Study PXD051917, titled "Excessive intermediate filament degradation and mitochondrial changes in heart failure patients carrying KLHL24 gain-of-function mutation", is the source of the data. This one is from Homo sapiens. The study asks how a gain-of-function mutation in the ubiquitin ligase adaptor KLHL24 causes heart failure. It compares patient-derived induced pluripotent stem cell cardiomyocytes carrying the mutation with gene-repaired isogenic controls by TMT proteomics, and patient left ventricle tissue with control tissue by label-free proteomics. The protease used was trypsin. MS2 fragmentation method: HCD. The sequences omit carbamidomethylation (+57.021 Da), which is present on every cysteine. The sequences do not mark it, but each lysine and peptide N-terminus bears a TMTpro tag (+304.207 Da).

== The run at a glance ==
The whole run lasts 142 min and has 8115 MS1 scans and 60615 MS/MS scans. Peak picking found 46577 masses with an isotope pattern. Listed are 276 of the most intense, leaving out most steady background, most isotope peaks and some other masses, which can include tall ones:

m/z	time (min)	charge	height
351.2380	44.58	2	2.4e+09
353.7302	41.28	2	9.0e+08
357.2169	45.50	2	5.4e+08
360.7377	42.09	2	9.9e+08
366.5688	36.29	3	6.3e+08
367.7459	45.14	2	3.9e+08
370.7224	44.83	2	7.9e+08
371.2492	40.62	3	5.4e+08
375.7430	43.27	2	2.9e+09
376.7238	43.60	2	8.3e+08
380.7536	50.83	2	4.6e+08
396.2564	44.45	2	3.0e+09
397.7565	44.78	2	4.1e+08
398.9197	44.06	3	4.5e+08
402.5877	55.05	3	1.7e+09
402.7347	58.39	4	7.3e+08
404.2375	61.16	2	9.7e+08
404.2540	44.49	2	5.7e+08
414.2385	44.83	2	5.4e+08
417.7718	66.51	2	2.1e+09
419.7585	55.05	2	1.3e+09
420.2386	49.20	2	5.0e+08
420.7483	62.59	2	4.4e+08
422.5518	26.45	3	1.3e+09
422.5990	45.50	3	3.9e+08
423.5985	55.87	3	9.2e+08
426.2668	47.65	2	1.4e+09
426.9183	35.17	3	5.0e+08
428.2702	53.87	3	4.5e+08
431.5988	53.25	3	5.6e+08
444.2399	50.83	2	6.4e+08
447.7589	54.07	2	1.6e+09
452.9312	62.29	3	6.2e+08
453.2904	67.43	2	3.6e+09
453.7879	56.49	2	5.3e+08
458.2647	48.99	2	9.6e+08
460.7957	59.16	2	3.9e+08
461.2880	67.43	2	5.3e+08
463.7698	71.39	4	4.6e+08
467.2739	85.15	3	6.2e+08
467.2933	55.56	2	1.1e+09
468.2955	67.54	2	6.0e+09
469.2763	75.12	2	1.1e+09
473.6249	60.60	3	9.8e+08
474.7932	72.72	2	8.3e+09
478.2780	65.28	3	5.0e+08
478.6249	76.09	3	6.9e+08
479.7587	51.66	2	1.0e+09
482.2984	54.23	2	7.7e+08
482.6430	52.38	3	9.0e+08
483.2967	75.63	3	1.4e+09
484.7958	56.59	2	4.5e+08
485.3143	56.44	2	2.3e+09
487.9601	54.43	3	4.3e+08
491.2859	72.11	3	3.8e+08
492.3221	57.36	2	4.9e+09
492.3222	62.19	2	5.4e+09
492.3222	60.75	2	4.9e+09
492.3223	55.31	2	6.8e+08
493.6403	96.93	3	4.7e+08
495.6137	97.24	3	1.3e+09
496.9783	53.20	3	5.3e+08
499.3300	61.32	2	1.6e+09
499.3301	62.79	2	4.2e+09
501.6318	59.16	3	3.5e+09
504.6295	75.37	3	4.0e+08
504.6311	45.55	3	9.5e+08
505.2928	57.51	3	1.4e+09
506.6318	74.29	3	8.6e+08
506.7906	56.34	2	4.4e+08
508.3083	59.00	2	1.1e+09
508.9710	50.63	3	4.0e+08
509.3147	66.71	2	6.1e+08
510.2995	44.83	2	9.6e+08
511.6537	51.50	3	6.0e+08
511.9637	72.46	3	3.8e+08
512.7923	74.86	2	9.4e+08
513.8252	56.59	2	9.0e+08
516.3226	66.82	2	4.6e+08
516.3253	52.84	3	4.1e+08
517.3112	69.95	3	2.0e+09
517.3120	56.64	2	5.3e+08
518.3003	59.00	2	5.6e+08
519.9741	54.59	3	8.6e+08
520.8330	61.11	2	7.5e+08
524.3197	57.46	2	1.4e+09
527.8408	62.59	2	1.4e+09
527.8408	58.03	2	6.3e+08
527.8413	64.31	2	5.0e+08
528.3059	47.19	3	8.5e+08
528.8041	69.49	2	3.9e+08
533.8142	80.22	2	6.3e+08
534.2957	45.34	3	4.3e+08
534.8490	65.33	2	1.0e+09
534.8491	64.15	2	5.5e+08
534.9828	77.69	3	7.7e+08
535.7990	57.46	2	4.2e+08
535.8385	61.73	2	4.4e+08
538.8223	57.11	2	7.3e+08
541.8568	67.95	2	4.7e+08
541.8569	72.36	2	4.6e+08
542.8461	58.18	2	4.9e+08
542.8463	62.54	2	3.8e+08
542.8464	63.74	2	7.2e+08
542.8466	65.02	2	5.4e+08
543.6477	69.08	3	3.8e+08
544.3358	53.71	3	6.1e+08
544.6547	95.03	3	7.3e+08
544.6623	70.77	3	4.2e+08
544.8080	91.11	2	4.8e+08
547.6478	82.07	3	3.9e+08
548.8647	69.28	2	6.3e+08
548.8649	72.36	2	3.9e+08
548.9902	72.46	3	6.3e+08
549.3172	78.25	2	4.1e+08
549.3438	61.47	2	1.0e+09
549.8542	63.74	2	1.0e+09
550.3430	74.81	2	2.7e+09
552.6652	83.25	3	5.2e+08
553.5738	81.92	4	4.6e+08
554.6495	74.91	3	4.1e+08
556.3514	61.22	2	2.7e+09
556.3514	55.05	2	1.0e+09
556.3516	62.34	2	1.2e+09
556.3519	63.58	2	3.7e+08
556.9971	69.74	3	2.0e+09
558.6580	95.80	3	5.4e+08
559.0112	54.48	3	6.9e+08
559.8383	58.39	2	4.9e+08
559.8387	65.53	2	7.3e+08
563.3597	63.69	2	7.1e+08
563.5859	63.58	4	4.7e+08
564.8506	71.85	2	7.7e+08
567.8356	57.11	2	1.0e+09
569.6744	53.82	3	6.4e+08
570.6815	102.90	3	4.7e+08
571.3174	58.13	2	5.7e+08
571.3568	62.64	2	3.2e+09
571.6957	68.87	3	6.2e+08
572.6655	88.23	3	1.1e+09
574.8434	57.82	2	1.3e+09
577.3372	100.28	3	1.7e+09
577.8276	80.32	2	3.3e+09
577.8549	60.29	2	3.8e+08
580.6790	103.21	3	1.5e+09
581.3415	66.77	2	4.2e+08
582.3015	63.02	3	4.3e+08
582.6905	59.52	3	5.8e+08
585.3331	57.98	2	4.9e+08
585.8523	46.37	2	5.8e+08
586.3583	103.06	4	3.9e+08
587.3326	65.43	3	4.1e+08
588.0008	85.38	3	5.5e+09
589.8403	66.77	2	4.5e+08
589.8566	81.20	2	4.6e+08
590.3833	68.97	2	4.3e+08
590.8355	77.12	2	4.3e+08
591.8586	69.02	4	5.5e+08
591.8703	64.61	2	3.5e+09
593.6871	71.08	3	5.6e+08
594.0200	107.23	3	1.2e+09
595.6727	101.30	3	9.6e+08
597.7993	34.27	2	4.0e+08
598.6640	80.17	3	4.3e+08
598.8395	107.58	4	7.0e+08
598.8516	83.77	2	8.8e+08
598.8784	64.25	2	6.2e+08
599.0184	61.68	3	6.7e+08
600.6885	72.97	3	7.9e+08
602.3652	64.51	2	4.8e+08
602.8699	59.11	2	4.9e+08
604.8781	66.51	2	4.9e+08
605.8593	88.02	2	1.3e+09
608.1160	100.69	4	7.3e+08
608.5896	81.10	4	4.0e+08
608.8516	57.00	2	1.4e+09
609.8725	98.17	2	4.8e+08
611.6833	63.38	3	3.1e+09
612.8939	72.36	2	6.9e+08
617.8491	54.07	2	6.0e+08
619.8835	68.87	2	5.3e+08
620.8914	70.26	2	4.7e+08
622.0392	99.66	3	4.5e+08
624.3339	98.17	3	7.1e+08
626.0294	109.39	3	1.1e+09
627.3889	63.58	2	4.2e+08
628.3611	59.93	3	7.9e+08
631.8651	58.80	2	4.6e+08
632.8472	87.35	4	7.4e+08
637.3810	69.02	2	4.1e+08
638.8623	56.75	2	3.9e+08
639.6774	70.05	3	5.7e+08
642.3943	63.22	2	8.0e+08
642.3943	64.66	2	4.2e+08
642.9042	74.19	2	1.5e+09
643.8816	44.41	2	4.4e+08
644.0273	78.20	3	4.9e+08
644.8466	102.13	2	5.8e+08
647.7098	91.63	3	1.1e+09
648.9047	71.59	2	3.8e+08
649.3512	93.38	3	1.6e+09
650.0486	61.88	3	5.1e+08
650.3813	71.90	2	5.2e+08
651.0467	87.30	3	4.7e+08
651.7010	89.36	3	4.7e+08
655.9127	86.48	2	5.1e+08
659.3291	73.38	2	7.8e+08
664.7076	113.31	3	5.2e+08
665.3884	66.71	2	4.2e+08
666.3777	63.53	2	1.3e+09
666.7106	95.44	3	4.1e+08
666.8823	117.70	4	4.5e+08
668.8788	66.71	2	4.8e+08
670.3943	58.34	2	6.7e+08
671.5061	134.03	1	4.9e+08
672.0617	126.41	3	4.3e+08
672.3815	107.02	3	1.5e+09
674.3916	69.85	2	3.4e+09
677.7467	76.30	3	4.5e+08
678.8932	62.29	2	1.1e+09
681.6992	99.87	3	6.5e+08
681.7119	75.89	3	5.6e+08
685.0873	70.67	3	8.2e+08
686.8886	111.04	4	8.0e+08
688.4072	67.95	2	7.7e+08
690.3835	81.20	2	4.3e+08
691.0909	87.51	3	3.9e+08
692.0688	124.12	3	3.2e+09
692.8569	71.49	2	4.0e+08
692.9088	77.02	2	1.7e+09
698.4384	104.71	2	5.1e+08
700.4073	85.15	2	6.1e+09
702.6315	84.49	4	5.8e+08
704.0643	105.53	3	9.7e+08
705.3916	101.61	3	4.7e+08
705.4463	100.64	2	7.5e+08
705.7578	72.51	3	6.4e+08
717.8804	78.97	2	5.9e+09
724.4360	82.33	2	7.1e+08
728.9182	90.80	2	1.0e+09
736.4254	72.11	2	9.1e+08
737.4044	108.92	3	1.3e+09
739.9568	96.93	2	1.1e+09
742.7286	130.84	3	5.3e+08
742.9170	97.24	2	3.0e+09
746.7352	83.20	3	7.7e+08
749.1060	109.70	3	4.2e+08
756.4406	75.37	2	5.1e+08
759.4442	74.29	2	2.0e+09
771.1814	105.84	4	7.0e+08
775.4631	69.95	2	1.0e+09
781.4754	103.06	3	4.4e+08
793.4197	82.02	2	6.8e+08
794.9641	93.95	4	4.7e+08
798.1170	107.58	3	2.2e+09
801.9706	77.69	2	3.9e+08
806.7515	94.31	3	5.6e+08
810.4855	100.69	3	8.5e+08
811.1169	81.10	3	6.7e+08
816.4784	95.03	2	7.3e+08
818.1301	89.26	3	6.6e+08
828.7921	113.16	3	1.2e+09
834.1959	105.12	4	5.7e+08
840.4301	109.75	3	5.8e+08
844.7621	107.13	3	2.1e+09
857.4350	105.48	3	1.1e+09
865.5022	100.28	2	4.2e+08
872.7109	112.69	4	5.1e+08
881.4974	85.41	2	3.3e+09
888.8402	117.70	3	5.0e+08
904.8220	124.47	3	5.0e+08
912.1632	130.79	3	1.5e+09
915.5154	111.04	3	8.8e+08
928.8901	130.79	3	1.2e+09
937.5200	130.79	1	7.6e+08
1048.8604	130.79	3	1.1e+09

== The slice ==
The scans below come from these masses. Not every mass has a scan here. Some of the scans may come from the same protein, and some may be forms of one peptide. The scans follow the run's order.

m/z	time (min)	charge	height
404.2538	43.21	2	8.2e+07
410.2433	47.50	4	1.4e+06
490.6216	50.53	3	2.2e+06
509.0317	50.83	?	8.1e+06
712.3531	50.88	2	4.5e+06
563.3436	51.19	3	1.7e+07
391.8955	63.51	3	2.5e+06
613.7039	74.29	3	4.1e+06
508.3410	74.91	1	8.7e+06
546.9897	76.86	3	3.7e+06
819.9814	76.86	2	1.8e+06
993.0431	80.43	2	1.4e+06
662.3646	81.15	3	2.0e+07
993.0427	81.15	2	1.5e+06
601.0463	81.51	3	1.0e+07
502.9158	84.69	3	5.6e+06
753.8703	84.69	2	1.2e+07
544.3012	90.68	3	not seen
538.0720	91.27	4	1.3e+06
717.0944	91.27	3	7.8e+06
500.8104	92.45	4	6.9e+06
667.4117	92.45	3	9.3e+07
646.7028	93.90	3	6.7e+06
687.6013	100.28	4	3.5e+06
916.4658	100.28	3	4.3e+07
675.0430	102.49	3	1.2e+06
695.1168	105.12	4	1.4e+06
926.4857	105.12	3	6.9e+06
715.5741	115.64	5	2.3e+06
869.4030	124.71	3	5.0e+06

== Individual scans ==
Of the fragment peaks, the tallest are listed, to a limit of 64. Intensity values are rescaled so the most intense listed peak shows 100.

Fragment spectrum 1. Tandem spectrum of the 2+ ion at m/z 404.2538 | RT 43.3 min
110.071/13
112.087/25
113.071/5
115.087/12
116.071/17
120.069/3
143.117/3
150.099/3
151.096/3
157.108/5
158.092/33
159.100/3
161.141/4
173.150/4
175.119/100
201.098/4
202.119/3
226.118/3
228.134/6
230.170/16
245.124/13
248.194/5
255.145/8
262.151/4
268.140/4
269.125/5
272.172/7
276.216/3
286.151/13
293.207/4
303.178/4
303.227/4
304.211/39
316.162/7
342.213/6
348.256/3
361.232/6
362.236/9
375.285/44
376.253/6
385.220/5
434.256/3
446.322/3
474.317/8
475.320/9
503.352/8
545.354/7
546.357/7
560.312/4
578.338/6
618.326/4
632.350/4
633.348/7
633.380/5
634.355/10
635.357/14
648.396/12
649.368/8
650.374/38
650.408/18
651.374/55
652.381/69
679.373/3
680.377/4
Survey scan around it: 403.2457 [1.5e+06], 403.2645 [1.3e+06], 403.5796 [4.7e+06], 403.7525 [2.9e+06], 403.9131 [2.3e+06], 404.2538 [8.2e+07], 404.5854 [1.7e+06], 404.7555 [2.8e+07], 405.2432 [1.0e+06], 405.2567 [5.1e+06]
What it could be: not identified

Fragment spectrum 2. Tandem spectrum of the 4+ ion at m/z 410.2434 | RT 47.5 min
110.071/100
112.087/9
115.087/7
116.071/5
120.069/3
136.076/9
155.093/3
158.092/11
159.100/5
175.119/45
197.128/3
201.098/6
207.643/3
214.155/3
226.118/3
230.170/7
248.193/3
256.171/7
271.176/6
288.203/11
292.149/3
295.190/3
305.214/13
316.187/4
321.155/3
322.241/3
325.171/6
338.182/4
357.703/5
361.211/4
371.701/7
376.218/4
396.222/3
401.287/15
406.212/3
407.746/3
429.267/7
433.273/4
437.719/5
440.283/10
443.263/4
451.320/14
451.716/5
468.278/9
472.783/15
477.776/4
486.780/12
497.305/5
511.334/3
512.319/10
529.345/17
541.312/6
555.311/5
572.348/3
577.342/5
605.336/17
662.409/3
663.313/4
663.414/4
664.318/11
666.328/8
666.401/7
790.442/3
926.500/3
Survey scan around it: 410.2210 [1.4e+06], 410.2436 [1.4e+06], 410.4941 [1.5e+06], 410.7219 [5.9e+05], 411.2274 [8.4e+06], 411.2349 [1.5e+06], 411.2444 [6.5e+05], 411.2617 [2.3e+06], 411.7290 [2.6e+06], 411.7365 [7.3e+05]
What it could be:
1) QRPQASHQLLR (prob. 99%)
Source protein: Uroporphyrinogen decarboxylase (UROD, P06132)
Fragment assignments: H immonium = 110.071, R-NH3 immonium = 112.087, y1-NH3 = 158.092, y1 = 175.119, int PQ = 226.118, y2-NH3 = 271.176, y2 = 288.203, b2 2+ = 295.190, intact tag = 305.214, y3 = 401.287, b4 2+ = 407.746, b1 = 433.273, b5 2+ = 443.263, b6-H2O 2+ = 477.776, b6 2+ = 486.780, y4-H2O = 511.334, y4-NH3 = 512.319, y4 = 529.345, b7 2+ = 555.311, b2-NH3 = 572.348, y5 = 666.401

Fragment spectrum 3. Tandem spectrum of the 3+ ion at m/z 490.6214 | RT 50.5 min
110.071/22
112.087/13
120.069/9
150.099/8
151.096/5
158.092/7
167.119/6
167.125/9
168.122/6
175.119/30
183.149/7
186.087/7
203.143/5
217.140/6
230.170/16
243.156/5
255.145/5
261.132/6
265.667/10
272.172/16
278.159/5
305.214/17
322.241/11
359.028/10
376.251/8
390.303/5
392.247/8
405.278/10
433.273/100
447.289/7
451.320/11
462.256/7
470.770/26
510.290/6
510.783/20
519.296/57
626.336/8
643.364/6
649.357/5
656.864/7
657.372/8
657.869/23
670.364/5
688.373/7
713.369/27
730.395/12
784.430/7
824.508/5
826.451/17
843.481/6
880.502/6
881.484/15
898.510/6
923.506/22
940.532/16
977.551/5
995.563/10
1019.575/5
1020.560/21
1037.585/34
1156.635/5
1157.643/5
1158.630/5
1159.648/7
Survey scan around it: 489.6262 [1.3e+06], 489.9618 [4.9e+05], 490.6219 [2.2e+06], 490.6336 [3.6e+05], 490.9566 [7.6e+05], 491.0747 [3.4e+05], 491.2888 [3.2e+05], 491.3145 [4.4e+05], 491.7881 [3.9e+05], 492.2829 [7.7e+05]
What it could be:
1) QPPLSSQRPR (prob. 99%)
Source protein: Cytosolic endo-beta-N-acetylglucosaminidase (ENGASE, Q8NFI3)
Fragment assignments: R-NH3 immonium = 112.087, y1-NH3 = 158.092, y1 = 175.119, y2-NH3 = 255.145, y2 = 272.172, intact tag = 305.214, a1 = 405.278, b1 = 433.273, y8-NH3 2+ = 462.256, y8 2+ = 470.770, y9-H2O 2+ = 510.290, y9-NH3 2+ = 510.783, y9 2+ = 519.296, y5-NH3 = 626.336, y5 = 643.364, y6-NH3 = 713.369, y6 = 730.395, y7-NH3 = 826.451, y7 = 843.481, y8-NH3 = 923.506, y8 = 940.532, y9-H2O = 1019.575, y9-NH3 = 1020.560, y9 = 1037.585

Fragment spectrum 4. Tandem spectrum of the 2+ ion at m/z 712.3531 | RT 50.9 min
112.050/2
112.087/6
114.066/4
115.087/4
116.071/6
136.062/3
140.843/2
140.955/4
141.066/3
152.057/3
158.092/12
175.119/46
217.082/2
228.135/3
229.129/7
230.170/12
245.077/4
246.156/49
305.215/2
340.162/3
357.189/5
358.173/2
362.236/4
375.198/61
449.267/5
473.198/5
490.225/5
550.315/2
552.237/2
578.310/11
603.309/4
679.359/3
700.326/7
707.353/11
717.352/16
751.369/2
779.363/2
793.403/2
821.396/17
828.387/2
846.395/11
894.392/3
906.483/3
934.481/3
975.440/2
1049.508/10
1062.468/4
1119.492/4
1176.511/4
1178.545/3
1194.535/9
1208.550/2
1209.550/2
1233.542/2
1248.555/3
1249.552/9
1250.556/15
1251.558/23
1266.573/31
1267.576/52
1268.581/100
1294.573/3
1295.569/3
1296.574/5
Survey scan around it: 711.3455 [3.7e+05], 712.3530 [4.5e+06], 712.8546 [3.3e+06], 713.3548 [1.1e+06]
What it could be:
1) GSEENLDEAR (prob. 99%)
Source protein: Alpha-adducin (ADD1, P35611)
Fragment assignments: R-NH3 immonium = 112.087, y1-NH3 = 158.092, y1 = 175.119, int SE = 217.082, int NL = 228.135, y2-NH3 = 229.129, int DE = 245.077, y2 = 246.156, intact tag = 305.215, y3-H2O = 357.189, y3-NH3 = 358.173, b1 = 362.236, y3 = 375.198, b2 = 449.267, y4-NH3 = 473.198, y4 = 490.225, a3 = 550.315, b3 = 578.310, y5 = 603.309, a4 = 679.359, y6-NH3 = 700.326, b4 = 707.353, y6 = 717.352, a5 = 793.403, b5 = 821.396, y7-H2O = 828.387, y7 = 846.395, a6 = 906.483, b6 = 934.481, y8 = 975.440, b7 = 1049.508, y9 = 1062.468, b8 = 1178.545

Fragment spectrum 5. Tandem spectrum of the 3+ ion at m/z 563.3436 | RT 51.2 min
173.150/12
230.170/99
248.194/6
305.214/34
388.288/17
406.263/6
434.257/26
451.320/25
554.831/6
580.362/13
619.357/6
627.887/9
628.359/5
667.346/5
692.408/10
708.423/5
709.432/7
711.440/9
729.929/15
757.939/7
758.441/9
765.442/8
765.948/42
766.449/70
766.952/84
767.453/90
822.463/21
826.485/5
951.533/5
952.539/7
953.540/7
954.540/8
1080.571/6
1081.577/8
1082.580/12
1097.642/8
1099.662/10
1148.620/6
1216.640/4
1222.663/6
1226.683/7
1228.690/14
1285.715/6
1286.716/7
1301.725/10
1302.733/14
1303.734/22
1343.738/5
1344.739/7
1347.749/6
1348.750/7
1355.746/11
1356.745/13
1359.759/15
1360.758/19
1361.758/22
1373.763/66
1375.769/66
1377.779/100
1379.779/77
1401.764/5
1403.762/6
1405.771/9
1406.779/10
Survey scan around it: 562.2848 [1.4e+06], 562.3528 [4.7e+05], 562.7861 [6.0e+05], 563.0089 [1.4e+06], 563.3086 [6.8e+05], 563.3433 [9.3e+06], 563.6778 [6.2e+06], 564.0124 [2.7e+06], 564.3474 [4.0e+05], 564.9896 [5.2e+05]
What it could be:
1) EKGGQEK (prob. 90%)
Source protein: Nuclear autoantigenic sperm protein (NASP, P49321)
Fragment assignments: intact tag = 305.214, a1 = 406.263, b1 = 434.257, y1 = 451.320, b5 2+ = 554.831, y2 = 580.362, b6 2+ = 619.357, y6 2+ = 627.887, y3 = 708.423, y4 = 765.442, y5 = 822.463

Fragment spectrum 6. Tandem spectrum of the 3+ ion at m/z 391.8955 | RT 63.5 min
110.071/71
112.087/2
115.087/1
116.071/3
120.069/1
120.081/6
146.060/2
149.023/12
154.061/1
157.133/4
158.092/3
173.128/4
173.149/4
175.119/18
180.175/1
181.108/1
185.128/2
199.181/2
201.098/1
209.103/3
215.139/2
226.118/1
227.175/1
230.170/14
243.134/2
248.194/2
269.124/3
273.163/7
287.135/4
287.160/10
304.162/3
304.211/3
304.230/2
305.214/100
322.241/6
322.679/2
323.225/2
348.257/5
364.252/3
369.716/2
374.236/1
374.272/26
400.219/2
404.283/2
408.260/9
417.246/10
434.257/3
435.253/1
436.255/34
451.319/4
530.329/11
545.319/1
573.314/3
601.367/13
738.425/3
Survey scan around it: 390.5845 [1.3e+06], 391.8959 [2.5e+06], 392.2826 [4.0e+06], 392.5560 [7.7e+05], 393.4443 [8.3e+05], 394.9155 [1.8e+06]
What it could be:
1) MHAIIER (prob. 99%)
Source protein: Splicing factor, suppressor of white-apricot homolog (SFSWAP, Q12872)
Fragment assignments: H immonium = 110.071, R-NH3 immonium = 112.087, int AI-CO = 157.133, y1-NH3 = 158.092, y1 = 175.119, int HA-CO = 181.108, int AI = 185.128, int II-CO = 199.181, int HA = 209.103, int IE-CO = 215.139, int II = 227.175, int IE = 243.134, y2-NH3 = 287.135, b2 2+ = 287.160, y2 = 304.162, intact tag = 305.214, b3 2+ = 322.679, y6 2+ = 369.716, y3-NH3 = 400.219, a1 = 408.260, y3 = 417.246, b1 = 436.255, y4 = 530.329, a2 = 545.319, b2 = 573.314, y5 = 601.367, y6 = 738.425

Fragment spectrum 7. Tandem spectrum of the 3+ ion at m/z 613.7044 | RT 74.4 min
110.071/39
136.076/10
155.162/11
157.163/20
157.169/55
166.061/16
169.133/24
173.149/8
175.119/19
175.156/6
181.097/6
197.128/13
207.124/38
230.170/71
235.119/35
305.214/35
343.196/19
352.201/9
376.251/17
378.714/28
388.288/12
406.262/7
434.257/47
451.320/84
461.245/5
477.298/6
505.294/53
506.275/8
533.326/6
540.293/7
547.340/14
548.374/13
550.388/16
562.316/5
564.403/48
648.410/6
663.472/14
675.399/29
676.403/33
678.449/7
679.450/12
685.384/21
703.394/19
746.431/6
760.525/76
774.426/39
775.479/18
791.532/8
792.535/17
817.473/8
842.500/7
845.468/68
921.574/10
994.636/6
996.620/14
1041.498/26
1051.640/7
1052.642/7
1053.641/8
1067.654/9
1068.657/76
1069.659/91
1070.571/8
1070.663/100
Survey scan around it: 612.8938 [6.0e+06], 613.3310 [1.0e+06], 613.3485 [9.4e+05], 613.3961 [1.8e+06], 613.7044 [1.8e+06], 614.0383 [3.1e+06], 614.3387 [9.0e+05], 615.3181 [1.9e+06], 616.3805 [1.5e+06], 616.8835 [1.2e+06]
What it could be:
1) AEPTAAPHPVLK (prob. 99%)
Source protein: Transcriptional repressor p66-alpha (GATAD2A, Q86YP4)
Fragment assignments: H immonium = 110.071, intact tag = 305.214, b1 = 376.251, y1 = 451.320, a2 = 477.298, b2 = 505.294, b8 2+ = 540.293, y2 = 564.403, y3 = 663.472, a4 = 675.399, b4-H2O = 685.384, b4 = 703.394, a5 = 746.431, y4 = 760.525, b5 = 774.426, a6 = 817.473, b6 = 845.468, y6 = 994.636

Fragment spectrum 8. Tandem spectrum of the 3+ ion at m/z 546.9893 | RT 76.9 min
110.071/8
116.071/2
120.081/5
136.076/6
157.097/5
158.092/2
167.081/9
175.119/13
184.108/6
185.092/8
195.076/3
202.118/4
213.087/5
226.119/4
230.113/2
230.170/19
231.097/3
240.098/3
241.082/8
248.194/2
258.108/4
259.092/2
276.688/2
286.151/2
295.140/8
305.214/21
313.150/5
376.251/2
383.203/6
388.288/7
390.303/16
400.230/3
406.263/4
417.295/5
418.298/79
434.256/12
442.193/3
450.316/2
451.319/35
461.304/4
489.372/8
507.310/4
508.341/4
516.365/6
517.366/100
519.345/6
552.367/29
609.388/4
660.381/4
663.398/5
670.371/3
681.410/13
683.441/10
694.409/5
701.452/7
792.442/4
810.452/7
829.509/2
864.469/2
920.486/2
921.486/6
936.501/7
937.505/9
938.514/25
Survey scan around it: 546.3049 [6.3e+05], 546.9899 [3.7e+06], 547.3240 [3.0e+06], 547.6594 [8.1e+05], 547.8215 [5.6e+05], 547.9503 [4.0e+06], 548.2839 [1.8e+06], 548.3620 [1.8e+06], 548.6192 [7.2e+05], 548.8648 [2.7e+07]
What it could be:
1) LVPSQEETK (prob. 99%)
Source protein: Nuclear autoantigenic sperm protein (NASP, P49321)
Fragment assignments: int PS-CO = 157.097, int PS-H2O = 167.081, int PS = 185.092, int ET-H2O = 213.087, int QE-CO = 230.113, int ET = 231.097, int QE-H2O = 240.098, int EE-H2O = 241.082, int QE = 258.108, int EE = 259.092, y2 2+ = 276.688, int PSQ-H2O = 295.140, intact tag = 305.214, int PSQ = 313.150, a1 = 390.303, b1 = 418.298, int PSQE = 442.193, y1 = 451.319, a2 = 489.372, b2 = 517.366, y2 = 552.367, y3-H2O = 663.398, y3 = 681.410, b4-H2O = 683.441, b4 = 701.452, y4-H2O = 792.442, y4 = 810.452, b5 = 829.509, y5-NH3 = 921.486, y5 = 938.514

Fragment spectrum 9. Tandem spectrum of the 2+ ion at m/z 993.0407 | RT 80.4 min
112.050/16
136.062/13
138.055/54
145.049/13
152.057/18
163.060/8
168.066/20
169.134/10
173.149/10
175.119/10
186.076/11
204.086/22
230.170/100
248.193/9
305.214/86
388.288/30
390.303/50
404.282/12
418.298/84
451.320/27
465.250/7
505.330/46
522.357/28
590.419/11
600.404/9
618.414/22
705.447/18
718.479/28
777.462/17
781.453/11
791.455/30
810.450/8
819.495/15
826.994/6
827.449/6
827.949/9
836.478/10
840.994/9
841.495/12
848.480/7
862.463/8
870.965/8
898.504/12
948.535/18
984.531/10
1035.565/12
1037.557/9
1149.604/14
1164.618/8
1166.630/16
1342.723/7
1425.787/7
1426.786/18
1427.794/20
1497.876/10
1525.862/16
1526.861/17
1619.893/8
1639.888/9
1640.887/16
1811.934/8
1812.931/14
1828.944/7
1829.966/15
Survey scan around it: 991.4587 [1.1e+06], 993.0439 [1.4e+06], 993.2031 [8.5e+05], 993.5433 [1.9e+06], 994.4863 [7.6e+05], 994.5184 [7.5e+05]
What it could be:
1) ISLSNESNKVN[Deamidated]GN (prob. 80%)
2) ISLSNESNKVNGN[Deamidated] (prob. 15%)
These differ only in where the modification sits.
Source protein: Glycogen phosphorylase, liver form (PYGL, P06737)
Fragment assignments (top candidate): intact tag = 305.214, a1 = 390.303, b1 = 418.298, b2 = 505.330, a3 = 590.419, b3-H2O = 600.404, b3 = 618.414, b4 = 705.447, b9 2+ = 791.455, b5 = 819.495, y5 = 836.478, b10 2+ = 840.994, b10 2+ isotope = 841.495, b11 2+ = 898.504, b6 = 948.535, parent-NH3 2+ = 984.531, b7 = 1035.565, y7 = 1037.557, b8 = 1149.604

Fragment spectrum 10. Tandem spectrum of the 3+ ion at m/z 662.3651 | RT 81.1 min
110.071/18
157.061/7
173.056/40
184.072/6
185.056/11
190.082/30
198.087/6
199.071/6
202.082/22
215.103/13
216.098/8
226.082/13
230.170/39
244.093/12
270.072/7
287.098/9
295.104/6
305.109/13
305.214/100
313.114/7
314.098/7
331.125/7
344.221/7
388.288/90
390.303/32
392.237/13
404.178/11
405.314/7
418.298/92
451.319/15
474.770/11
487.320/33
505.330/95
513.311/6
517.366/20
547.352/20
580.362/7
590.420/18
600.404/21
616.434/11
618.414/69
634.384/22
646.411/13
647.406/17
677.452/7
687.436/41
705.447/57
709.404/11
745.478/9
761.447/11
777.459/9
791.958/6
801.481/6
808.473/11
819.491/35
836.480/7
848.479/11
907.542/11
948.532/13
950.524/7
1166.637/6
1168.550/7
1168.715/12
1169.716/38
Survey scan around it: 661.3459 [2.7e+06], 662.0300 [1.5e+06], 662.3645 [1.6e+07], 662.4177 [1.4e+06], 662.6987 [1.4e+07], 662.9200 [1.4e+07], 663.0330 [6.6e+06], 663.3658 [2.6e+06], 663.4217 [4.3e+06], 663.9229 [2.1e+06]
What it could be:
1) ISLSNESNKVN[Deamidated]GN (prob. 95%)
Source protein: Glycogen phosphorylase, liver form (PYGL, P06737)
Fragment assignments: y2-NH3 = 173.056, int SN-H2O = 184.072, y2 = 190.082, int SN = 202.082, int VN[Deamidated] = 215.103, int NE-CO = 216.098, int NE-H2O = 226.082, int NE = 244.093, y3-H2O = 287.098, y3 = 305.109, intact tag = 305.214, int SNE-H2O = 313.114, int SNE = 331.125, a1 = 390.303, y4 = 404.178, b1 = 418.298, b2-H2O = 487.320, b2 = 505.330, int NK = 547.352, a3 = 590.420, b3-H2O = 600.404, b3 = 618.414, int SNK = 634.384, int KVN[Deamidated] = 647.406, a4 = 677.452, b4-H2O = 687.436, b4 = 705.447, int NKVN[Deamidated] = 761.447, b5-H2O = 801.481, b5 = 819.491, y5 = 836.480, b6 = 948.532, y6 = 950.524

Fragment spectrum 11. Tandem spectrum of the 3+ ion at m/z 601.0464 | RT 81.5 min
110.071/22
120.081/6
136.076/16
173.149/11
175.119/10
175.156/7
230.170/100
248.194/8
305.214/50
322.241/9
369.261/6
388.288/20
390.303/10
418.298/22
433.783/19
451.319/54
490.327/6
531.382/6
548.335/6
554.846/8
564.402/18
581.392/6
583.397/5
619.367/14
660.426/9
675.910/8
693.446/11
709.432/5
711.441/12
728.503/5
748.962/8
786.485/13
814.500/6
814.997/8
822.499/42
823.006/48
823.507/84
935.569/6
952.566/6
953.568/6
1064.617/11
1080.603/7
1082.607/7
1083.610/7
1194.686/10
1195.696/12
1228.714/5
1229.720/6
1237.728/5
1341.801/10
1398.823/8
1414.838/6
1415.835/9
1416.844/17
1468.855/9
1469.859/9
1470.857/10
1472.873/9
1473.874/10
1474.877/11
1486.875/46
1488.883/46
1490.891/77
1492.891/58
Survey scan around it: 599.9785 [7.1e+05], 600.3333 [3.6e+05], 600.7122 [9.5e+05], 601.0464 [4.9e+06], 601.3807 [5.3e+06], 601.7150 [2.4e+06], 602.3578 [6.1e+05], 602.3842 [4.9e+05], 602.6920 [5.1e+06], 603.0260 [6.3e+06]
What it could be:
1) KEIEELK (prob. 40%)
2) KELEELK (prob. 40%)
3) KELEEIK (prob. 15%)
Mass alone cannot separate the I and L versions.
Source protein: Nuclear autoantigenic sperm protein (NASP, P49321) (or a close relative)
Fragment assignments (top candidate): intact tag = 305.214, b1 2+ = 369.261, b2 2+ = 433.783, y1 = 451.319, b3 2+ = 490.327, b4 2+ = 554.846, y2 = 564.402, b5 2+ = 619.367, b6 2+ = 675.910, y3 = 693.446, y5 = 935.569, y6 = 1064.617, b5 = 1237.728

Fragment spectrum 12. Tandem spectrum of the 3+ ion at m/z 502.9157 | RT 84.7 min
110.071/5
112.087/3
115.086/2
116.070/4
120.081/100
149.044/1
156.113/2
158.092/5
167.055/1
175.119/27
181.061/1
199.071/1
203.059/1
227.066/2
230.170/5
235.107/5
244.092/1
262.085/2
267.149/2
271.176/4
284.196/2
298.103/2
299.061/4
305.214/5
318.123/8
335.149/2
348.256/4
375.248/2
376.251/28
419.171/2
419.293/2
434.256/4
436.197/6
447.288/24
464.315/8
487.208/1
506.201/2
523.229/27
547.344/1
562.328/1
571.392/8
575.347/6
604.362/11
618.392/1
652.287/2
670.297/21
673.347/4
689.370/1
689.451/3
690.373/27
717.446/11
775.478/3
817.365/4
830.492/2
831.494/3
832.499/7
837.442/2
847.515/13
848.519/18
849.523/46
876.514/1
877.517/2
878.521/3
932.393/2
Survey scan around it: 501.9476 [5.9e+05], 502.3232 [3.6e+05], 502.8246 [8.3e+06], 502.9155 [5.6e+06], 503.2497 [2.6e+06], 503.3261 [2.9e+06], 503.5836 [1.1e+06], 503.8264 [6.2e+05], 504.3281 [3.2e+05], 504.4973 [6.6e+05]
What it could be:
1) AAQDFFSTCR (prob. 99%)
Source protein: Uroporphyrinogen decarboxylase (UROD, P06132)
Fragment assignments: R-NH3 immonium = 112.087, F immonium = 120.081, y1-NH3 = 158.092, y1 = 175.119, int FS = 235.107, int QD = 244.092, int TC = 262.085, intact tag = 305.214, y2-NH3 = 318.123, y2 = 335.149, a1 = 348.256, b1 = 376.251, y3-NH3 = 419.171, a2 = 419.293, y3 = 436.197, b2 = 447.288, y4-NH3 = 506.201, y4 = 523.229, b3 = 575.347, y5-H2O = 652.287, y5 = 670.297, b4-NH3 = 673.347, b4 = 690.373, y6 = 817.365, b5 = 837.442, y7 = 932.393

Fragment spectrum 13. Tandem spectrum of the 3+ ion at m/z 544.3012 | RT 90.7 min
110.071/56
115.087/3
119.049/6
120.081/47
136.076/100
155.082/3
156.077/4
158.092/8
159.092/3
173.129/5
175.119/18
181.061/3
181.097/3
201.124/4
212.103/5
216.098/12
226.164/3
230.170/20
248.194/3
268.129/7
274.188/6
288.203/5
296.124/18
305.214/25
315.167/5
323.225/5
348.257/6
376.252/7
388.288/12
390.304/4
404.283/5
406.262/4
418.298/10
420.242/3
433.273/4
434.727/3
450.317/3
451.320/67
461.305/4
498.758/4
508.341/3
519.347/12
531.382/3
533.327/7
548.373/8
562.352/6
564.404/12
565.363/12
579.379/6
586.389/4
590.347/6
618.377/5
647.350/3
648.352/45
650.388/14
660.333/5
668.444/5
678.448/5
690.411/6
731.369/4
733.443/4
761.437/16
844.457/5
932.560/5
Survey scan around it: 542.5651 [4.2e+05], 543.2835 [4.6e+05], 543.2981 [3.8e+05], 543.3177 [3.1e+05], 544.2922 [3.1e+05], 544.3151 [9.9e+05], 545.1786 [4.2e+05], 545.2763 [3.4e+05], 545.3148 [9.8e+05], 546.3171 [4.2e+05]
What it could be:
1) TLMHLADAAEVR (prob. 99%)
Source protein: Protein lin-54 homolog (LIN54, Q6MZP7)
Fragment assignments: H immonium = 110.071, y1-NH3 = 158.092, y1 = 175.119, y2 = 274.188, intact tag = 305.214, b1 = 406.262, b2 = 519.347, b3 = 650.388, y6 = 660.333, y7 = 731.369, y8 = 844.457

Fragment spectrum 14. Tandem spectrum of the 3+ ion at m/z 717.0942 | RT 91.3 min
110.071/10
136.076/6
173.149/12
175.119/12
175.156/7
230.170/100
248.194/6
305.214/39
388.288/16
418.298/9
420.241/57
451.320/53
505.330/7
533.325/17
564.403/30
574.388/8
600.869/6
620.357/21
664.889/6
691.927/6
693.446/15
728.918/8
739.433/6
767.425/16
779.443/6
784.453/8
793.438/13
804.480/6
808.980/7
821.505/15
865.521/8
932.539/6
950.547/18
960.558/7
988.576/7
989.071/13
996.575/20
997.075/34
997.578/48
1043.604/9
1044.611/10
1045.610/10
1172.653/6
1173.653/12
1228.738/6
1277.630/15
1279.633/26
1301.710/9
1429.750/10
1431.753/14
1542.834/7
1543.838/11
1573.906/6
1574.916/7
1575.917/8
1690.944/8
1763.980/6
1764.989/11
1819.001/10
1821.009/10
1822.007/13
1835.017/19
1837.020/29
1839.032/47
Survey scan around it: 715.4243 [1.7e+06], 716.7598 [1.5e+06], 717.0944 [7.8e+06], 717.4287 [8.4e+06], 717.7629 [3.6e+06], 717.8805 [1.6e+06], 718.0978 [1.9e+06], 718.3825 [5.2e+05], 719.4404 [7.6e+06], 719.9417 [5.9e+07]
What it could be:
1) DLSFKEQELK (prob. 99%)
Source protein: Mitogen-activated protein kinase kinase kinase 20 (MAP3K20, Q9NYL2)
Fragment assignments: intact tag = 305.214, b1 = 420.241, y1 = 451.320, a2 = 505.330, b2 = 533.325, y2 = 564.403, b3 = 620.357, b6 2+ = 664.889, y6 2+ = 691.927, y3 = 693.446, b7 2+ = 728.918, a4 = 739.433, b4 = 767.425, b8 2+ = 793.438, y4-NH3 = 804.480, y8 2+ = 808.980, y4 = 821.505, y9 2+ = 865.521, y5-H2O = 932.539, y5 = 950.547

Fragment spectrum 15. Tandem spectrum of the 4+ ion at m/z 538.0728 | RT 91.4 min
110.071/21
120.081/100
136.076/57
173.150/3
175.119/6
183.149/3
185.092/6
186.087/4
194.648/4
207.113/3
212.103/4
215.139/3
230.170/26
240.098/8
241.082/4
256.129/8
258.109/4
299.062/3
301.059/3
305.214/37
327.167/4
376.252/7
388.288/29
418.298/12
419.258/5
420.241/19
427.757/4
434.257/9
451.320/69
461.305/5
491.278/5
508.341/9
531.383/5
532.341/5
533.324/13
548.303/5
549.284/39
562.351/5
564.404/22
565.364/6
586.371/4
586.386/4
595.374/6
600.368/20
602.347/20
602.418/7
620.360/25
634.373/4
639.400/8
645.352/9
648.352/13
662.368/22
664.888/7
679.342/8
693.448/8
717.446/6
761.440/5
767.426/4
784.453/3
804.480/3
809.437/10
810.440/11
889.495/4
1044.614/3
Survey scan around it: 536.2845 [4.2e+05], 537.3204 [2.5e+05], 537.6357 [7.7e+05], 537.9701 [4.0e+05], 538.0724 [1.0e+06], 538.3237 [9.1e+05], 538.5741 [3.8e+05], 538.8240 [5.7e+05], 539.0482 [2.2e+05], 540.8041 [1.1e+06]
The same neutral mass as scan 14, at another charge and at about the same time. Shared peaks include scan 14's b1, b2, b3, b4, b6 2+, y1, y2 and y3.
What it could be:
1) DLSFKEQELK (prob. 99%)
Source protein: Mitogen-activated protein kinase kinase kinase 20 (MAP3K20, Q9NYL2)
Fragment assignments: F immonium = 120.081, intact tag = 305.214, b1 = 420.241, y1 = 451.320, b2 = 533.324, y2 = 564.404, b5 2+ = 600.368, b3-H2O = 602.347, b3 = 620.360, b6 2+ = 664.888, y3 = 693.448, b4 = 767.426, y4-NH3 = 804.480

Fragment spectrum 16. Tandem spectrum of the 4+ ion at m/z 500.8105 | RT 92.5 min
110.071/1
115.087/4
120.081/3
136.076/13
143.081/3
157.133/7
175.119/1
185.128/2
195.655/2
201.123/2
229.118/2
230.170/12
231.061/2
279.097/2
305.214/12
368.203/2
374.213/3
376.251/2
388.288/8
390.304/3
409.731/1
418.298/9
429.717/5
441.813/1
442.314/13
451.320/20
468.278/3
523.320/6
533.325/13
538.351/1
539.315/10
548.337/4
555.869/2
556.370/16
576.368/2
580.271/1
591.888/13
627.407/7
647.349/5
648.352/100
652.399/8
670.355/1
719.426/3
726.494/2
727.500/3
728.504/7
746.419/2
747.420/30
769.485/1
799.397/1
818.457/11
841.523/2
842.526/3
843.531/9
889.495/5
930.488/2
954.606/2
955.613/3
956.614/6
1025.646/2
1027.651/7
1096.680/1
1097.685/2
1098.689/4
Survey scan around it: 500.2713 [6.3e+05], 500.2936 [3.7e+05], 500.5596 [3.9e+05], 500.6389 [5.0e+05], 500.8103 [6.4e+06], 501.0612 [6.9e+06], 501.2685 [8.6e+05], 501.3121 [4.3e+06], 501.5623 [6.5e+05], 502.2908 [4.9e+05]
What it could be:
1) IDDVAALDKK (prob. 99%)
Source protein: Glycogen phosphorylase, liver form (PYGL, P06737)
Fragment assignments: int AA-CO = 115.087, int AA = 143.081, int AL-CO = 157.133, int AL = 185.128, int LD-CO = 201.123, int LD = 229.118, int DD = 231.061, intact tag = 305.214, a1 = 390.304, b1 = 418.298, y2 2+ = 442.314, y1 = 451.320, b2 = 533.325, int DK = 548.337, y4 2+ = 556.370, y5 2+ = 591.888, y6 2+ = 627.407, b3 = 648.352, a4 = 719.426, b4 = 747.420, b5 = 818.457, b6 = 889.495

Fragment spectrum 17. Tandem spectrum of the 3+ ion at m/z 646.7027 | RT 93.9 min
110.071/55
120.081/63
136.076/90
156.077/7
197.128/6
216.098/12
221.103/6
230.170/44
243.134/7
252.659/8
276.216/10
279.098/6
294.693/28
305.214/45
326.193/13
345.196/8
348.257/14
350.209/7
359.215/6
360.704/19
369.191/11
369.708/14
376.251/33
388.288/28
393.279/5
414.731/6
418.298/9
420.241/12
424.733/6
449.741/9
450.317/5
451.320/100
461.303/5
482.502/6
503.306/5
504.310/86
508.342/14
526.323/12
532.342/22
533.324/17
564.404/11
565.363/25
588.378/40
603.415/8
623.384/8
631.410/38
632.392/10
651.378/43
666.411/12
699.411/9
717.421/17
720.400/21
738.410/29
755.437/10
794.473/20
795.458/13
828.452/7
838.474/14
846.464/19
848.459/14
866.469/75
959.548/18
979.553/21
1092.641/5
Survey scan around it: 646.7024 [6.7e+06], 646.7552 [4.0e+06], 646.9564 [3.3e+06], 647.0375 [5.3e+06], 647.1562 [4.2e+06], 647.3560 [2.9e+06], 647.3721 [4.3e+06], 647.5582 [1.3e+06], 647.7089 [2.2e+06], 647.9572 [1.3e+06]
What it could be:
1) AQFSQILEEHK (prob. 99%)
Source protein: SH3 domain-binding protein 5-like (SH3BP5L, Q7L8J4)
Fragment assignments: H immonium = 110.071, F immonium = 120.081, int SQ = 216.098, int LE = 243.134, y2 2+ = 294.693, intact tag = 305.214, a1 = 348.257, y3-H2O 2+ = 350.209, y3 2+ = 359.215, b1 = 376.251, y4-H2O 2+ = 414.731, y1 = 451.320, b2 = 504.310, y2 = 588.378, a3 = 623.384, b3 = 651.378, y3-H2O = 699.411, y3 = 717.421, b4-H2O = 720.400, b4 = 738.410, y4-H2O = 828.452, a5 = 838.474, y4 = 846.464, b5-H2O = 848.459, b5 = 866.469, y5 = 959.548, b6 = 979.553, b7 = 1092.641

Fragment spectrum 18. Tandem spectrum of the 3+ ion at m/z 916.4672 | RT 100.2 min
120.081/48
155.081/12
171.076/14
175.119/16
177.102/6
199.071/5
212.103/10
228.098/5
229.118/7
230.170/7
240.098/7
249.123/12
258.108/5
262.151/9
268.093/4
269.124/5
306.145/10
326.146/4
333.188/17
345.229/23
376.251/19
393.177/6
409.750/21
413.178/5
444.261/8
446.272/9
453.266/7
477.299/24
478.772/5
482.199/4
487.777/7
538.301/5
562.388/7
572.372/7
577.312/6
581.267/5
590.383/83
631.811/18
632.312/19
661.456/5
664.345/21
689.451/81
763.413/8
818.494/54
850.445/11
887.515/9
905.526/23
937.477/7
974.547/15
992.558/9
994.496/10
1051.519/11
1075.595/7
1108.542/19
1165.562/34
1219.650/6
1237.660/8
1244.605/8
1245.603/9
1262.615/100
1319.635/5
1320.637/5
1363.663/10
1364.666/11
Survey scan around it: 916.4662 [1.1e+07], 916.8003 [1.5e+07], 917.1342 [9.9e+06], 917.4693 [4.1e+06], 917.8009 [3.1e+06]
What it could be:
1) ATLVESSTSGFTPGGGGSSVSMIASR (prob. 99%)
Source protein: Nuclear autoantigenic sperm protein (NASP, P49321)
Fragment assignments: F immonium = 120.081, int PG = 155.081, y1 = 175.119, int PGG = 212.103, int VE = 229.118, int FT = 249.123, y2 = 262.151, int PGGG = 269.124, int GFT = 306.145, int PGGGG = 326.146, y3 = 333.188, b1 = 376.251, int TSGF = 393.177, int PGGGGS = 413.178, y4 = 446.272, b2 = 477.299, a3 = 562.388, b3-H2O = 572.372, y5 = 577.312, b3 = 590.383, y14 2+ = 631.811, y14 2+ isotope = 632.312, a4 = 661.456, y6 = 664.345, b4 = 689.451, y7 = 763.413, b5 = 818.494, y8 = 850.445, b6-H2O = 887.515, b6 = 905.526, y9 = 937.477, b7-H2O = 974.547, b7 = 992.558, y10 = 994.496, y11 = 1051.519, b8-H2O = 1075.595, y12 = 1108.542, y13 = 1165.562, b10-H2O = 1219.650, b10 = 1237.660, y14-H2O = 1244.605, y14-H2O isotope = 1245.603, y14 = 1262.615, y15 = 1363.663, y15 isotope = 1364.666

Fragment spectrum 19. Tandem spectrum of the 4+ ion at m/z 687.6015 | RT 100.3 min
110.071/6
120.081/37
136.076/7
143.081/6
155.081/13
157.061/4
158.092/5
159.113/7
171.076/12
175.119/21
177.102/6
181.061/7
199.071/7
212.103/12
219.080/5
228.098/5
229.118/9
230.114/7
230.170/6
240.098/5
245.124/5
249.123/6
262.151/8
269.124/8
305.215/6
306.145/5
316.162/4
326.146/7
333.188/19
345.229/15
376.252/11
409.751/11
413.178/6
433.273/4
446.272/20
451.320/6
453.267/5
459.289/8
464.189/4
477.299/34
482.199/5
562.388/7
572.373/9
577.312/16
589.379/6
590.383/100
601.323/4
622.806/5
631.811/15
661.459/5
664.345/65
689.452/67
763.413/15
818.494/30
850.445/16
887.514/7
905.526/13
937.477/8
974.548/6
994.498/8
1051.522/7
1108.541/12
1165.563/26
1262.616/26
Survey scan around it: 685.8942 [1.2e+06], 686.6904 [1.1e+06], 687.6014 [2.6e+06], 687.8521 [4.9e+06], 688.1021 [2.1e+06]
Same neutral mass as scan 18, at another charge and at about the same time. The peaks in common include scan 18's y8, y9, y10, y11, y12, y13, y14 and y14 2+.
What it could be:
1) ATLVESSTSGFTPGGGGSSVSMIASR (prob. 99%)
Source protein: Nuclear autoantigenic sperm protein (NASP, P49321)
Fragment assignments: F immonium = 120.081, int PG = 155.081, y1-NH3 = 158.092, y1 = 175.119, int PGG = 212.103, int SM = 219.080, int VE = 229.118, y2-NH3 = 245.124, int FT = 249.123, y2 = 262.151, int PGGG = 269.124, intact tag = 305.215, int GFT = 306.145, y3-NH3 = 316.162, int PGGGG = 326.146, y3 = 333.188, b1 = 376.252, int PGGGGS = 413.178, y4 = 446.272, b2-H2O = 459.289, b2 = 477.299, a3 = 562.388, b3-H2O = 572.373, y5 = 577.312, b3 = 590.383, y14-H2O 2+ = 622.806, y14 2+ = 631.811, a4 = 661.459, y6 = 664.345, b4 = 689.452, y7 = 763.413, b5 = 818.494, y8 = 850.445, b6-H2O = 887.514, b6 = 905.526, y9 = 937.477, b7-H2O = 974.548, y10 = 994.498, y11 = 1051.522, y12 = 1108.541, y13 = 1165.563, y14 = 1262.616

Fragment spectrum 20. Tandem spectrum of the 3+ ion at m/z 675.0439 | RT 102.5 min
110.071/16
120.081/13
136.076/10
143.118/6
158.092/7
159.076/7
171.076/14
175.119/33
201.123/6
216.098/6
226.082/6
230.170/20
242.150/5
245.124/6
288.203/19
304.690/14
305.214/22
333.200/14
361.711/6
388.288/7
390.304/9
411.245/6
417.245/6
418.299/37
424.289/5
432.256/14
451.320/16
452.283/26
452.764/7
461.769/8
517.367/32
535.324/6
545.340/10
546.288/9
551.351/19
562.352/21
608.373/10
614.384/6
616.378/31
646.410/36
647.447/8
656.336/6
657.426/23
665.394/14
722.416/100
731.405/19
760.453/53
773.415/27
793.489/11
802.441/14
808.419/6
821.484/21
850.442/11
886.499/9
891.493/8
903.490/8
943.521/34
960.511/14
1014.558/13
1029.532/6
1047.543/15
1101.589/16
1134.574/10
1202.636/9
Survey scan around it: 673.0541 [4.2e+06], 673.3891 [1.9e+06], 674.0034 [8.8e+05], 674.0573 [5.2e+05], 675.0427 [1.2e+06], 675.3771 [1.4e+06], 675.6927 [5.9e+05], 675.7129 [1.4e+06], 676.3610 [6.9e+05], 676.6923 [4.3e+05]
What it could be:
1) FVGGGVTSAGLVQEEIR (prob. 99%)
Source protein: Poly(ADP-ribose) glycohydrolase (PARG, Q86W56)
Fragment assignments: F immonium = 120.081, y1-NH3 = 158.092, y1 = 175.119, int SAG = 216.098, int AGL = 242.150, y2 = 288.203, intact tag = 305.214, y3 = 417.245, a1 = 424.289, b1 = 452.283, y4 = 546.288, b2 = 551.351, b3 = 608.373, y5-H2O = 656.336, b4 = 665.394, b5 = 722.416, y6 = 773.415, a6 = 793.489, b6 = 821.484, y7 = 886.499, y8 = 943.521, y9 = 1014.558, y10 = 1101.589, y11 = 1202.636
Likely also present: LVENMSSGTADALGLSR [z=3] - y4 = 432.256, b2 = 517.367, y5 = 545.340, y6 = 616.378, b3 = 646.410, y7 = 731.405, b4 = 760.453, y8 = 802.441, b5 = 891.493, y9 = 903.490, y10 = 960.511, y11 = 1047.543, y12 = 1134.574

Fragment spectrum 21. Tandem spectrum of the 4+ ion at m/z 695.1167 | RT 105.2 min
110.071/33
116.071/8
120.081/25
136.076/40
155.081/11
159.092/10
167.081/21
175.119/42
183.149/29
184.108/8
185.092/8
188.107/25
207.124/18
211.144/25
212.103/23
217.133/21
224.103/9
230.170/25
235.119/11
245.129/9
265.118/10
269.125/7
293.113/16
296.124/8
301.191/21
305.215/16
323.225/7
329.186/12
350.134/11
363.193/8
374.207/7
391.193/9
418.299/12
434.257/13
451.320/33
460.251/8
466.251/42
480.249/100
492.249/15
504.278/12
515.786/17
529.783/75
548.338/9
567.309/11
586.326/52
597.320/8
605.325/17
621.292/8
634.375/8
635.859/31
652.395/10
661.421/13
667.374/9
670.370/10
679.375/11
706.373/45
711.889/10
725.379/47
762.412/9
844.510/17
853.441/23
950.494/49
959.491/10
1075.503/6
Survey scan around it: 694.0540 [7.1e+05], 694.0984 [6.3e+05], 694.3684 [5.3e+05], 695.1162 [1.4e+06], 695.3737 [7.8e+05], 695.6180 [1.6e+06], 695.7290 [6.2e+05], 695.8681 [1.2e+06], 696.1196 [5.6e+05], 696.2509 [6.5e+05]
What it could be:
1) EYQPHVIVSTTGPNPFTTLTDR (prob. 99%)
Source protein: Alpha-adducin (ADD1, P35611)
Fragment assignments: H immonium = 110.071, F immonium = 120.081, Y immonium = 136.076, int GP = 155.081, y1 = 175.119, int PN-CO = 184.108, int PH-CO = 207.124, int PN = 212.103, int PF-CO = 217.133, int PH = 235.119, int PF = 245.129, int GPN = 269.125, intact tag = 305.215, y3 = 391.193, b1 = 434.257, b5 2+ = 480.249, y4 = 504.278, b6 2+ = 529.783, b7 2+ = 586.326, b2 = 597.320, y5 = 605.325, b8 2+ = 635.859, b9-H2O 2+ = 670.370, b9 2+ = 679.375, y6 = 706.373, b3 = 725.379, y7 = 853.441, y8 = 950.494, b5 = 959.491

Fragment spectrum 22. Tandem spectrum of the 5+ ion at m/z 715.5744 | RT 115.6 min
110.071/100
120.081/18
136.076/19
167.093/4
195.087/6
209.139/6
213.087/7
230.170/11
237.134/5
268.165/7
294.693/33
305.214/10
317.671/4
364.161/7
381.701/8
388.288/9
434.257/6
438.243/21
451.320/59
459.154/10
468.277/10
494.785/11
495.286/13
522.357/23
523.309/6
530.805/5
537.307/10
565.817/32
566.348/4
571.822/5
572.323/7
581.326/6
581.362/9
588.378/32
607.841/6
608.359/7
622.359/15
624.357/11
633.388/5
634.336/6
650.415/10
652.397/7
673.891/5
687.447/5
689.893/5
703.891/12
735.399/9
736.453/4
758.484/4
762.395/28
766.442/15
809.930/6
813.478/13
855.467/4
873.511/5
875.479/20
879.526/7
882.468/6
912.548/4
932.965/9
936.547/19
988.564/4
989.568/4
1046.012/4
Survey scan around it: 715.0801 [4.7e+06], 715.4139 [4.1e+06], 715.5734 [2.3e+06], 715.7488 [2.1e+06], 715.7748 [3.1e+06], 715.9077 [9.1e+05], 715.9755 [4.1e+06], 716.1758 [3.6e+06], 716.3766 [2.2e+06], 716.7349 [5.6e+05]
What it could be:
1) YIANLGHGLYPDMDPEHVGAFVDAVHK (prob. 99%)
Source protein: Uroporphyrinogen decarboxylase (UROD, P06132)
Fragment assignments: H immonium = 110.071, F immonium = 120.081, Y immonium = 136.076, int GH-CO = 167.093, int GH = 195.087, int HV-CO = 209.139, int PD = 213.087, int HV = 237.134, y2 2+ = 294.693, intact tag = 305.214, int PEH = 364.161, y1 = 451.320, int PDMD = 459.154, b1 = 468.277, y11 3+ = 495.286, b7 2+ = 537.307, b8 2+ = 565.817, b2 = 581.362, y2 = 588.378, b9 2+ = 622.359, y9 2+ = 624.357, b3 = 652.397, y10 2+ = 673.891, y3 = 687.447, b10 2+ = 703.891, y4 = 758.484, b4 = 766.442, b12 2+ = 809.930, y13 2+ = 855.467, y5 = 873.511, b5 = 879.526, b14 2+ = 932.965, b6 = 936.547, b16 2+ = 1046.012
Likely also present: EAEQILATAVYQAK [z=3] - y2 = 522.357, b3 = 634.336, y3 = 650.415, b4 = 762.395, y4 = 813.478, b5 = 875.479, y5 = 912.548, b6 = 988.564

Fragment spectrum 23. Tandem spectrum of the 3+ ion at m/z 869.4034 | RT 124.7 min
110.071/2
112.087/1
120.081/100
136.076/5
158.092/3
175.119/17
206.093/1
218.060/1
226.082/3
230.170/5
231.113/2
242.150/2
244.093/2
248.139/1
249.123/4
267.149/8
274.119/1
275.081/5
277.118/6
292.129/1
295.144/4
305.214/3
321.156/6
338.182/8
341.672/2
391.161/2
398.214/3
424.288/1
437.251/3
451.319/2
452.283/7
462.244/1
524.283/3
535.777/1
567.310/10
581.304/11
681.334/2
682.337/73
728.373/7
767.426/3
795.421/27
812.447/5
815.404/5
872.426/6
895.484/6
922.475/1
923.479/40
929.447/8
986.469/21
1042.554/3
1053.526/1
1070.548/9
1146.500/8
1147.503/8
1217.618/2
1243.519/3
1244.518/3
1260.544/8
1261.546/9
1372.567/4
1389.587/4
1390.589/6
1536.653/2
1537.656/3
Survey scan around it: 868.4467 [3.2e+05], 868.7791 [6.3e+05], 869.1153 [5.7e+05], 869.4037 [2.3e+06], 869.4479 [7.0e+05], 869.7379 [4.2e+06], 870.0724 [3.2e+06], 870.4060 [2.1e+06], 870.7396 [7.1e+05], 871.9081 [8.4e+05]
What it could be:
1) FDDLQFFENCGGGSFGSVYR (prob. 99%)
Source protein: Mitogen-activated protein kinase kinase kinase 20 (MAP3K20, Q9NYL2)
Fragment assignments: R-NH3 immonium = 112.087, F immonium = 120.081, Y immonium = 136.076, y1-NH3 = 158.092, y1 = 175.119, int CG = 218.060, int EN-H2O = 226.082, int LQ = 242.150, int EN = 244.093, int FE-CO = 249.123, int FF-CO = 267.149, int GSF-H2O = 274.119, int NC = 275.081, int FE = 277.118, int GSF = 292.129, int FF = 295.144, intact tag = 305.214, y2-NH3 = 321.156, y2 = 338.182, int FEN = 391.161, a1 = 424.288, y3 = 437.251, b1 = 452.283, y4 = 524.283, b2 = 567.310, y5 = 581.304, b3 = 682.337, y6 = 728.373, a4 = 767.426, b4 = 795.421, y7 = 815.404, y8 = 872.426, a5 = 895.484, b5 = 923.479, y9 = 929.447, y10 = 986.469, a6 = 1042.554, b6-NH3 = 1053.526, b6 = 1070.548, y11 = 1146.500, y11 isotope = 1147.503, b7 = 1217.618, y12-NH3 = 1243.519, y12-NH3 isotope = 1244.518, y12 = 1260.544, y12 isotope = 1261.546, y13-NH3 = 1372.567, y13 = 1389.587, y13 isotope = 1390.589, y14 = 1536.653, y14 isotope = 1537.656

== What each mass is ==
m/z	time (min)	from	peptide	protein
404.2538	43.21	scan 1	no label	-
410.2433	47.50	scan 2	QRPQASHQLLR	UROD
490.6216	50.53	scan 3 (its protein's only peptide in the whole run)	QPPLSSQRPR	ENGASE (rests on one peptide)
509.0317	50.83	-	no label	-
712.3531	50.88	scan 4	GSEENLDEAR	ADD1
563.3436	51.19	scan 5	EKGGQEK	NASP
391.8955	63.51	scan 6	MHAIIER	SFSWAP
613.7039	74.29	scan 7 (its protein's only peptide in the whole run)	AEPTAAPHPVLK	GATAD2A (rests on one peptide)
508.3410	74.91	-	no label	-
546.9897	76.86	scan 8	LVPSQEETK	NASP
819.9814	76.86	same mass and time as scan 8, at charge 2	LVPSQEETK	NASP
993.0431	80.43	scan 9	ISLSNESNKVN[Deamidated]GN (site uncertain)	PYGL
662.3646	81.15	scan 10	ISLSNESNKVN[Deamidated]GN	PYGL
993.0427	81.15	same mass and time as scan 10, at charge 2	ISLSNESNKVN[Deamidated]GN	PYGL
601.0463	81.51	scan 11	KEIEELK (I or L uncertain)	NASP (or a close relative)
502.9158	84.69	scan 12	AAQDFFSTCR	UROD
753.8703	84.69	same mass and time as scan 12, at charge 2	AAQDFFSTCR	UROD
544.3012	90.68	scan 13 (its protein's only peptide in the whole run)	TLMHLADAAEVR	LIN54 (rests on one peptide)
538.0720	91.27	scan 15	DLSFKEQELK	MAP3K20
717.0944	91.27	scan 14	DLSFKEQELK	MAP3K20
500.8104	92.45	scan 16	IDDVAALDKK	PYGL
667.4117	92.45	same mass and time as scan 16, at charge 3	IDDVAALDKK	PYGL
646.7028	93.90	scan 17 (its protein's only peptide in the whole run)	AQFSQILEEHK	SH3BP5L (rests on one peptide)
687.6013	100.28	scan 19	ATLVESSTSGFTPGGGGSSVSMIASR	NASP
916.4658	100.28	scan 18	ATLVESSTSGFTPGGGGSSVSMIASR	NASP
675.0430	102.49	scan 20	FVGGGVTSAGLVQEEIR	PARG
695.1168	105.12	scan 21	EYQPHVIVSTTGPNPFTTLTDR	ADD1
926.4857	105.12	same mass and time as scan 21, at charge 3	EYQPHVIVSTTGPNPFTTLTDR	ADD1
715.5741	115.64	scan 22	YIANLGHGLYPDMDPEHVGAFVDAVHK	UROD
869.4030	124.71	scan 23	FDDLQFFENCGGGSFGSVYR	MAP3K20

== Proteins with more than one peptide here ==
- Scans 2, 12 and 22: 3 peptides of Uroporphyrinogen decarboxylase (UROD, P06132). These scans cover residues 51-60, 183-193 and 333-359 of its 367 residues.
- Scans 4 and 21: 2 peptides of Alpha-adducin (ADD1, P35611). These scans cover residues 549-570 and 585-594 of its 737 residues.
- Scans 5, 8, 11, 18 and 19: 4 peptides of Nuclear autoantigenic sperm protein (NASP, P49321). These scans cover residues 256-262, 418-426, 637-643 and 672-697 of its 788 residues. 1 of the peptides could also come from a close relative.
- Scans 9, 10 and 16: 2 peptides of Glycogen phosphorylase, liver form (PYGL, P06737). These scans cover residues 716-725 and 835-847 of its 847 residues.
- Scans 14, 15 and 23: 2 peptides of Mitogen-activated protein kinase kinase kinase 20 (MAP3K20, Q9NYL2). These scans cover residues 13-32 and 300-309 of its 800 residues.